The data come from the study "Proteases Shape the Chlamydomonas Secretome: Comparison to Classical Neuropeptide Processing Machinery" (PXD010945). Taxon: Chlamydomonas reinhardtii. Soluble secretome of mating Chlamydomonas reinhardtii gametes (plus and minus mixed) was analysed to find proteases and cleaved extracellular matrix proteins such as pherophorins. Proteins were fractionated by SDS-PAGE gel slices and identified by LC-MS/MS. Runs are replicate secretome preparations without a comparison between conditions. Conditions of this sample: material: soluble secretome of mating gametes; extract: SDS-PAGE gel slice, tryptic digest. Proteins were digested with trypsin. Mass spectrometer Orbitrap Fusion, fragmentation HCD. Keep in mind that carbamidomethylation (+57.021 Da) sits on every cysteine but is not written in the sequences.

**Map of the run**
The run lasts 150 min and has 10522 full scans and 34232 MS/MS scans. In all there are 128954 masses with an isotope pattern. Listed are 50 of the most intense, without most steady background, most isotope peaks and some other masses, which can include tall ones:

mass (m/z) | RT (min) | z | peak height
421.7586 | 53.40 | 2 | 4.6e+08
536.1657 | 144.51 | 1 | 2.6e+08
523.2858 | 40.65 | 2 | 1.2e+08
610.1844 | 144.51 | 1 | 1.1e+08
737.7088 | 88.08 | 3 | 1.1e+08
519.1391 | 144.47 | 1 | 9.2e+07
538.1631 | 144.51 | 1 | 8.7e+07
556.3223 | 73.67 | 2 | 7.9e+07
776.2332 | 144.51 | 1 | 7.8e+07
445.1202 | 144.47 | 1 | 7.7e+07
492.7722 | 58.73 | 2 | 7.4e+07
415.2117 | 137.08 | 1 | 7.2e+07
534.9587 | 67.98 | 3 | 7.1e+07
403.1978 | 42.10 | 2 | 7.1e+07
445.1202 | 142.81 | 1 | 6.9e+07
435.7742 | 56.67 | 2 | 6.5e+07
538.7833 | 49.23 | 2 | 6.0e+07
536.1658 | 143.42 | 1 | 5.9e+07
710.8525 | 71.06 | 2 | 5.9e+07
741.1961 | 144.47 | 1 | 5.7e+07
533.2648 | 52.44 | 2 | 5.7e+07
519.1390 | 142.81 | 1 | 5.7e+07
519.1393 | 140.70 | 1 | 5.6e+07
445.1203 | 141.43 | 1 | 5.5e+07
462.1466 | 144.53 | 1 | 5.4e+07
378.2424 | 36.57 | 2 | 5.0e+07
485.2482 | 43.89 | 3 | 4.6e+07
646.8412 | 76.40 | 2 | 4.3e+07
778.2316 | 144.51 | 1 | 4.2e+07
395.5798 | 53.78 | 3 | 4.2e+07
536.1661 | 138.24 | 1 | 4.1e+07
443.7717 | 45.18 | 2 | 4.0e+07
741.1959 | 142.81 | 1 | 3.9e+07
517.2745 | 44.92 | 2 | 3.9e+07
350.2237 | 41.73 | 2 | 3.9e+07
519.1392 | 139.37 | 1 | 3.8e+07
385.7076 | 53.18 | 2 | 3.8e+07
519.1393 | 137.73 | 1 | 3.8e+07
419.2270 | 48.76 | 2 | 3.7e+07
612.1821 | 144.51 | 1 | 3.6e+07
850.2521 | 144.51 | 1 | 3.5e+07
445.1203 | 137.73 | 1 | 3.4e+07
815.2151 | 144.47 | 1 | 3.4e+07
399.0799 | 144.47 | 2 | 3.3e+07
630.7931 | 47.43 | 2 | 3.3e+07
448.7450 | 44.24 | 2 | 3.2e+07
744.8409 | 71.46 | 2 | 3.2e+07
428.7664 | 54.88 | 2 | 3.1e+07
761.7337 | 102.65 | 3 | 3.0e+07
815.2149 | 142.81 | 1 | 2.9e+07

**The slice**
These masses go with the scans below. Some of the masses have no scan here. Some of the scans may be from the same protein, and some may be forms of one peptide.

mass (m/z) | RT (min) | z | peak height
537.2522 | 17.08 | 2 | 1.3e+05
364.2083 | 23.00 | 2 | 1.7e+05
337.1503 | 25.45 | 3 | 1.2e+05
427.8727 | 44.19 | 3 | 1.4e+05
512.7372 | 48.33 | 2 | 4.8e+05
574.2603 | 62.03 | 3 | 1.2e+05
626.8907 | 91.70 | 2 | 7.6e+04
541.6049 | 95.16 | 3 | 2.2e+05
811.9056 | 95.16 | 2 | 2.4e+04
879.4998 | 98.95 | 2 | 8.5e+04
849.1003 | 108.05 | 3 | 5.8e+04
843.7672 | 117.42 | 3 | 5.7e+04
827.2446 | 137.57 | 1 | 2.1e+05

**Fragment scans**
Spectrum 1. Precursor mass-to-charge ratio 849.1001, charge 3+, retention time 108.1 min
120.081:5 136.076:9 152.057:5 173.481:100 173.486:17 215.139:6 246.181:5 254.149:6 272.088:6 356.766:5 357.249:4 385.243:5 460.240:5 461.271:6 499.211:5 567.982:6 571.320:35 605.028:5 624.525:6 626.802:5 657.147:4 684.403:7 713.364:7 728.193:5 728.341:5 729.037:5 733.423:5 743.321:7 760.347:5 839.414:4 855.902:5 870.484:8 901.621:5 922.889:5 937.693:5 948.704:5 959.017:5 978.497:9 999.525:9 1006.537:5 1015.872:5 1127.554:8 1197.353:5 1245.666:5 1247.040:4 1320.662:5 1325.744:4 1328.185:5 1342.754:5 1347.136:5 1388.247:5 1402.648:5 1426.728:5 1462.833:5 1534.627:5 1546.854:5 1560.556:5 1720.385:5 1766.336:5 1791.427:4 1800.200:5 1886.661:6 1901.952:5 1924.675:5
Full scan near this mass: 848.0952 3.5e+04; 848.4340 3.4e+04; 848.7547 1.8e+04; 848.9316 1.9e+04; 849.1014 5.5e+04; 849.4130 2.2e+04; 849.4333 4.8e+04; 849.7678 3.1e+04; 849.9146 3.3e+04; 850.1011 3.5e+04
Fragment ions: y2 246.181; y5 461.271; y9 978.497; b2 215.139; b4 385.243; b11 1127.554; b3-H2O 254.149; a4 357.249
Possible identities:
1. LTGLPTDTEAQVQAAAEQLM(ox)SAGVK (prob. 90%)

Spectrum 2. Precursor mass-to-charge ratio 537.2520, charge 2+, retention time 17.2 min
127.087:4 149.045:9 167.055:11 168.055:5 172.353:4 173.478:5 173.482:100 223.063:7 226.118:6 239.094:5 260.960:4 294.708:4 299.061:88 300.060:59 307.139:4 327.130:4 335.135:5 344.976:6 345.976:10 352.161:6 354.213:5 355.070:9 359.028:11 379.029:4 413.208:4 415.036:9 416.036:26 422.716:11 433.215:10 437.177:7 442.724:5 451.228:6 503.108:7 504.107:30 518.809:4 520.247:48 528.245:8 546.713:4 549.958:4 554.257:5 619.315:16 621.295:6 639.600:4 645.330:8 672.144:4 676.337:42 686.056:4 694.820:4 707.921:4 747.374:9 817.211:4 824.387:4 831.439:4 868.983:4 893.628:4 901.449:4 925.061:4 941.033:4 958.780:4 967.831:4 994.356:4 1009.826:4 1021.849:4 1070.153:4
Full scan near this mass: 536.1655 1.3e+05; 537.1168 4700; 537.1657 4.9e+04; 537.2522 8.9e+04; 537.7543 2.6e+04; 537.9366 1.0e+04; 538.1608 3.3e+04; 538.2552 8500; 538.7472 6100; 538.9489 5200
Fragment ions: y5 433.215; y6 520.247; y7 619.315; y8 676.337; y9 747.374; y10++ 422.716; y11 901.449; y11++ 451.228; b4 327.130; b7 554.257; b6-H2O 437.177; precursor-H2O++ 528.245; int. GPA 226.118
Possible identities:
1. GDGPAGVSGGGSR (prob. 99%)

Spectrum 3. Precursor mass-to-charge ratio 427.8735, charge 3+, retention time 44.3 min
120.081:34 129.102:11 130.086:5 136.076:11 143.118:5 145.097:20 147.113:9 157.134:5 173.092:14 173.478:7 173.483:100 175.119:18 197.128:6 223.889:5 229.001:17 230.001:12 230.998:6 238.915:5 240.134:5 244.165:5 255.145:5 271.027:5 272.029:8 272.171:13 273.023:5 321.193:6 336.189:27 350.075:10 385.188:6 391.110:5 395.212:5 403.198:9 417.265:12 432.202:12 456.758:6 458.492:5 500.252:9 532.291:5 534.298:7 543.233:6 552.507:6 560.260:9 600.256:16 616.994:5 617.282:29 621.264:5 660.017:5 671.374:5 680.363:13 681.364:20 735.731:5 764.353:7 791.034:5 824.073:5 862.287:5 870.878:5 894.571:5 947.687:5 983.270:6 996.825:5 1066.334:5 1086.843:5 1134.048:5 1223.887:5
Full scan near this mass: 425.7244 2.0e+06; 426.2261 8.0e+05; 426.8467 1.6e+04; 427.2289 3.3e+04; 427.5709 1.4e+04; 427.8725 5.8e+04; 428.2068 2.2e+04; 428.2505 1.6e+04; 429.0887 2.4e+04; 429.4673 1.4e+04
Fragment ions: y1 175.119; y2 272.171; y3 432.202; y4 560.260; y5 617.282; y6 764.353; y2-NH3 255.145; y4-NH3 543.233; y5-NH3 600.256; b2-H2O 240.134; b3-H2O 403.198; b4-H2O 500.252; imm(F) 120.081; imm(Y) 136.076
Possible identities:
1. EKYPFGQCPR (prob. 99%)

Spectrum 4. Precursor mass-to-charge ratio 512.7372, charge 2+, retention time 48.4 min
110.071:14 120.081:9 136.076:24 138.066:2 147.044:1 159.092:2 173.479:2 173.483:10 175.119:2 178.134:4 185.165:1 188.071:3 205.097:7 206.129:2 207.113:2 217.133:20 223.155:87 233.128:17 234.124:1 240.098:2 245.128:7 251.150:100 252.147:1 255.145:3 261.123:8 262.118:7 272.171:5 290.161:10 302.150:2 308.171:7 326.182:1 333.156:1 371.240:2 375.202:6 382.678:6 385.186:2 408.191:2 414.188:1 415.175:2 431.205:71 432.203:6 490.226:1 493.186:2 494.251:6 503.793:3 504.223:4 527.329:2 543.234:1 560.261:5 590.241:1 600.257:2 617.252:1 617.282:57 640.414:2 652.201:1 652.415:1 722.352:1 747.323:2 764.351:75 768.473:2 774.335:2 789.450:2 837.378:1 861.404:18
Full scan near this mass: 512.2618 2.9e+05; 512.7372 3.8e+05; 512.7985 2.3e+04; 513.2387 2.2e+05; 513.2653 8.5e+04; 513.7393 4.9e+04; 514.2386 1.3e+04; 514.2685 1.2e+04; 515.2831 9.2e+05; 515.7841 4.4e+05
Against scan 3, this peptide measures about 257.14 Da lighter. The peaks in common include scan 3's y1, y2, y3, y4, y5 and y6.
Fragment ions: y1 175.119; y2 272.171; y3 432.203; y4 560.261; y5 617.282; y6 764.351; y6++ 382.678; y7 861.404; y7++ 431.205; b2 261.123; b3 408.191; y2-NH3 255.145; y3-H2O 414.188; y3-NH3 415.175; y4-NH3 543.234; y5-NH3 600.257; y6-NH3 747.323; a2 233.128; precursor-NH3++ 504.223; int. FG 205.097; int. PF-CO 217.133; int. PF 245.128; int. PFG 302.150; int. FGQ 333.156; int. FGQC 493.186; int. PFGQC 590.241; imm(F) 120.081; imm(Y) 136.076
Possible identities:
1. YPFGQCPR (prob. 99%)

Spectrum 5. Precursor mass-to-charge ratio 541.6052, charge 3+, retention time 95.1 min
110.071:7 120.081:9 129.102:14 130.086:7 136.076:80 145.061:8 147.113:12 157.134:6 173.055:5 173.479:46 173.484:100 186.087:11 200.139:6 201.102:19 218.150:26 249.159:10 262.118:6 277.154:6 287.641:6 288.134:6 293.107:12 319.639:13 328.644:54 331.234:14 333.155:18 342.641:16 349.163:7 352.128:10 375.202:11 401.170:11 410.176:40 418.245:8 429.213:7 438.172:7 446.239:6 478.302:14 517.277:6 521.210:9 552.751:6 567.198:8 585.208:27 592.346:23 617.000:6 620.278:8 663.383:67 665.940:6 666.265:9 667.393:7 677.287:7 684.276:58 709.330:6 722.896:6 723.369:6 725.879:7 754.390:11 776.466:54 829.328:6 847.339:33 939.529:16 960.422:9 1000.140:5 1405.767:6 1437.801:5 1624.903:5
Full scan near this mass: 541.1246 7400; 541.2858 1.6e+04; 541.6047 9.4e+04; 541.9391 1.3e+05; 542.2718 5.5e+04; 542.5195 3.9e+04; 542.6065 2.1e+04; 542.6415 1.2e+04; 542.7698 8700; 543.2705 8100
Fragment ions: y1 147.113; y2 218.150; y3 331.234; y4 478.302; y5 592.346; y6 663.383; y7 776.466; y8 939.529; y13++ 725.879; y14++ 754.390; b2 173.055; b5 438.172; b6 585.208; b6++ 293.107; b7 684.276; b7++ 342.641; b8 847.339; b9 960.422; y1-H2O 129.102; y1-NH3 130.086; y2-H2O 200.139; b6-CH4SO 521.210; b6-H2O 567.198; b7-CH4SO 620.278; b7-H2O 666.265; b8-H2O 829.328; a2 145.061; a5 410.176; int. AN 186.087; int. YL-CO 249.159; int. NF 262.118; int. YL 277.154; int. ANF 333.155; int. NFL 375.202; int. LANF 446.239; imm(H) 110.071; imm(F) 120.081; imm(Y) 136.076
Possible identities:
1. N(deam)GGAHM(ox)VYLANFLAK (prob. 99%)

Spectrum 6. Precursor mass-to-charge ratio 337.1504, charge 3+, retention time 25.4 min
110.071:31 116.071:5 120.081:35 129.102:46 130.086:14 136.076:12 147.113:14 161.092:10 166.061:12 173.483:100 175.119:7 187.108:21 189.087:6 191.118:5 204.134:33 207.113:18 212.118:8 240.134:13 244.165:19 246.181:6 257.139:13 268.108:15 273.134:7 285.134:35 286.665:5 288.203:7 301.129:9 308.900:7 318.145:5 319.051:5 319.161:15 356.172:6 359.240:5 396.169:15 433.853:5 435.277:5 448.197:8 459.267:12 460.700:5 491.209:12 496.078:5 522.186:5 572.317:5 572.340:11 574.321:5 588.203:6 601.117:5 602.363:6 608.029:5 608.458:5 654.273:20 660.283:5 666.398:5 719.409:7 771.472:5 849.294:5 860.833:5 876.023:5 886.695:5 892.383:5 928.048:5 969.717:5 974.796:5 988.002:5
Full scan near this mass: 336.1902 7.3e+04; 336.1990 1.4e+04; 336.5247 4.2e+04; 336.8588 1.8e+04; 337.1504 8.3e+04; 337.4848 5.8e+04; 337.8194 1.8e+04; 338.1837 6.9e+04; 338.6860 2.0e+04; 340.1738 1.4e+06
Fragment ions: y1 147.113; y2 204.134; y3 319.161; y5 491.209; y6 654.273; y7++ 396.169; b3 356.172; y1-H2O 129.102; y1-NH3 130.086; y2-NH3 187.108; y8-H2O++ 460.700; a2 191.118; int. FHY 448.197; imm(H) 110.071; imm(F) 120.081; imm(Y) 136.076
Possible identities:
1. AFHYGDDGK (prob. 99%)

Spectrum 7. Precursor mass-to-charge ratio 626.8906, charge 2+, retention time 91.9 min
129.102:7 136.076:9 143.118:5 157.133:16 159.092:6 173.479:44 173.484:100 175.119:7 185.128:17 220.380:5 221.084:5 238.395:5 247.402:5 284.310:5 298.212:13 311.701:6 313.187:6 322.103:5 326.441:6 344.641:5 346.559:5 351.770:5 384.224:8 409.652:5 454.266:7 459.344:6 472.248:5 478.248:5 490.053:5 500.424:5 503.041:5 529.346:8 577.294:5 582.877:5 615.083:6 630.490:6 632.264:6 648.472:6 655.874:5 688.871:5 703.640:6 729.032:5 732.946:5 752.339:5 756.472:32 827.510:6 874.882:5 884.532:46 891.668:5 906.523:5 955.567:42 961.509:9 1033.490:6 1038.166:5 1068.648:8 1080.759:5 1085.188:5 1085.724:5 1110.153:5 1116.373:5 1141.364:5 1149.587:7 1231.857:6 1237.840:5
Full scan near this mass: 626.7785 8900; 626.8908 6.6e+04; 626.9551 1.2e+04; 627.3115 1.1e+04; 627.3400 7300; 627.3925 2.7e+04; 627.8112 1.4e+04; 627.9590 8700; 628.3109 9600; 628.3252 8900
Fragment ions: y1 175.119; y4 529.346; y7 756.472; y8 827.510; y9 884.532; y10 955.567; y11 1068.648; b2 185.128; b3 298.212; a2 157.133; int. IAGA 313.187
Possible identities:
1. ALIAGAGAVLLQR (prob. 99%)

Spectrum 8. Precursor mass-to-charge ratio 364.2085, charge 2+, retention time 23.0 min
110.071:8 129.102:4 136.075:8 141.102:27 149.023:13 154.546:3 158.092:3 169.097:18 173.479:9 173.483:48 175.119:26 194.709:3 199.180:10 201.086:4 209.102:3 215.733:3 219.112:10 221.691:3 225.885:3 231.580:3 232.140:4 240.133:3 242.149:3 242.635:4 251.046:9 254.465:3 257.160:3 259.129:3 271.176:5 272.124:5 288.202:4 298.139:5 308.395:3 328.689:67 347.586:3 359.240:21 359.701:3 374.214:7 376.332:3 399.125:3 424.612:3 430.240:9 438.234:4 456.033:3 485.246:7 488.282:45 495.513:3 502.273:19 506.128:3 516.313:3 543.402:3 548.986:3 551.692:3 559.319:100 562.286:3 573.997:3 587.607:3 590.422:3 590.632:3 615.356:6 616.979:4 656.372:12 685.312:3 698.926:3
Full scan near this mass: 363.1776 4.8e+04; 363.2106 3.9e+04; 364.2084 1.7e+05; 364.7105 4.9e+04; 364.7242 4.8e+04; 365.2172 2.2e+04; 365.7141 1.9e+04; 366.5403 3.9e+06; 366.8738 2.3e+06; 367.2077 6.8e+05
Fragment ions: y1 175.119; y2 288.202; y3 359.240; y4 488.282; y5 559.319; y6 656.372; y6++ 328.689; b2 169.097; b3 240.133; y1-NH3 158.092; y2-NH3 271.176; a2 141.102; int. AE 201.086; int. AEA 272.124; int. PAE 298.139
Possible identities:
1. APAEALR (prob. 98%)

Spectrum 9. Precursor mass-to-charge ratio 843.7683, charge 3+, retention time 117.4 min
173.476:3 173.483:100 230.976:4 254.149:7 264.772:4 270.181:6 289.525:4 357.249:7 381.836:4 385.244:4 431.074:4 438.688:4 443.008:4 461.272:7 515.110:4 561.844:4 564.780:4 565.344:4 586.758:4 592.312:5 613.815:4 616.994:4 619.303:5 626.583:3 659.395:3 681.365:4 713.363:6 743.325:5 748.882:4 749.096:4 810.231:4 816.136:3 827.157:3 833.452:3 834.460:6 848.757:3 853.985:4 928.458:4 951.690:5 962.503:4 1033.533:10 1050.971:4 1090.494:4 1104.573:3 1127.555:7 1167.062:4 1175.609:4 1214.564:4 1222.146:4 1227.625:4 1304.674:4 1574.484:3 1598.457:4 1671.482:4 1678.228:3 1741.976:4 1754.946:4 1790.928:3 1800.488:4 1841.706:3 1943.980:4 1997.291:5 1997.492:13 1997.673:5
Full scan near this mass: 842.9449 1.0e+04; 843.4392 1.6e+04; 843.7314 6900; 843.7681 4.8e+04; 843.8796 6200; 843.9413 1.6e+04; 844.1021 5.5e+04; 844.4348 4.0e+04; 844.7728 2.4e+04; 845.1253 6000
Relative to scan 1, the neutral mass is about 16.00 Da lighter. The peaks in common include that scan's b4, b11 and y5. Moved by the same mass: scan 1's y9 to 962.503.
Fragment ions: y5 461.272; y6 592.312; y8 833.452; y9 962.503; y10 1033.533; y11 1104.573; y12 1175.609; b4 385.244; b9 928.458; b11 1127.555; b3-H2O 254.149; a4 357.249
Possible identities:
1. LTGLPTDTEAQVQAAAEQLMSAGVK (prob. 90%)

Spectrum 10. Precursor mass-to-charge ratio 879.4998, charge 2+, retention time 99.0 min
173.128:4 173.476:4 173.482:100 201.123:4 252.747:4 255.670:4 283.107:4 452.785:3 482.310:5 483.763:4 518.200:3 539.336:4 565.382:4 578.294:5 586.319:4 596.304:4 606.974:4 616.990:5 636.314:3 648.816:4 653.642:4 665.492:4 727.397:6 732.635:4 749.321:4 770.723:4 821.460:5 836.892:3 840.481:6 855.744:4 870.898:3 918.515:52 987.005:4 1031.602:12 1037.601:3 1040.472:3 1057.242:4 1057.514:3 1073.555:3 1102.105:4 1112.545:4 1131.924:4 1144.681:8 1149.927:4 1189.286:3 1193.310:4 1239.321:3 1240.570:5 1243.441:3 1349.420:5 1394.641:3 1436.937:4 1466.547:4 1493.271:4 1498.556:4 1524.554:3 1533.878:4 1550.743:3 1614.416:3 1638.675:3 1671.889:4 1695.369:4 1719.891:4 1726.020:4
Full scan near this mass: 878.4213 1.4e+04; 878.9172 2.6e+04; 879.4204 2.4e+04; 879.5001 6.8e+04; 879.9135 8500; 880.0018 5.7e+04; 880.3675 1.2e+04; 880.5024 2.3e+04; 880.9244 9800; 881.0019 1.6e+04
Fragment ions: y4 482.310; y8 821.460; y9 918.515; y10 1031.602; y11 1144.681; b8 727.397; b9 840.481; b7-H2O 596.304
Possible identities:
1. LGADGSLLLPGPGQPPLR (prob. 90%)

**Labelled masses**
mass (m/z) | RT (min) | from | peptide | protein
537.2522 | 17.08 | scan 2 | GDGPAGVSGGGSR | RRM domain-containing protein (A8HQ72)
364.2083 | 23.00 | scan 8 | APAEALR | Ribokinase (A0A2K3D9E8)
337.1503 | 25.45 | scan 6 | AFHYGDDGK | Nucleosome assembly protein (A0A2K3DRG2)
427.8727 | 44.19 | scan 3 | EKYPFGQCPR | glutathione transferase (A0A2K3CRU8)
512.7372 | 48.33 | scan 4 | YPFGQCPR | glutathione transferase (A0A2K3CRU8)
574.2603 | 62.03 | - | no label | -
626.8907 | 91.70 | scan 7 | ALIAGAGAVLLQR | Ribokinase (A0A2K3D9E8)
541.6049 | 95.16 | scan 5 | N(deam)GGAHM(ox)VYLANFLAK | glutathione transferase (A0A2K3CRU8)
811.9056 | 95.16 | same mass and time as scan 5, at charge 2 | N(deam)GGAHM(ox)VYLANFLAK | glutathione transferase (A0A2K3CRU8)
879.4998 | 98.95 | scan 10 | LGADGSLLLPGPGQPPLR | Ribokinase (A0A2K3D9E8)
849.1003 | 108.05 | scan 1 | LTGLPTDTEAQVQAAAEQLM(ox)SAGVK | Ribokinase (A0A2K3D9E8)
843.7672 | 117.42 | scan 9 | LTGLPTDTEAQVQAAAEQLMSAGVK | Ribokinase (A0A2K3D9E8)
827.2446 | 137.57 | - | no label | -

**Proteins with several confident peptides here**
- Scans 1, 7, 8, 9 and 10: 4 peptides of Ribokinase (CHLRE_10g424500v5, A0A2K3D9E8). These scans cover residues 128-140, 193-217, 223-240 and 272-278 of its 310 residues.
- Scans 3, 4 and 5: 3 peptides of glutathione transferase (CHLRE_17g742300v5, A0A2K3CRU8). These scans cover residues 44-53 and 133-147 of its 219 residues.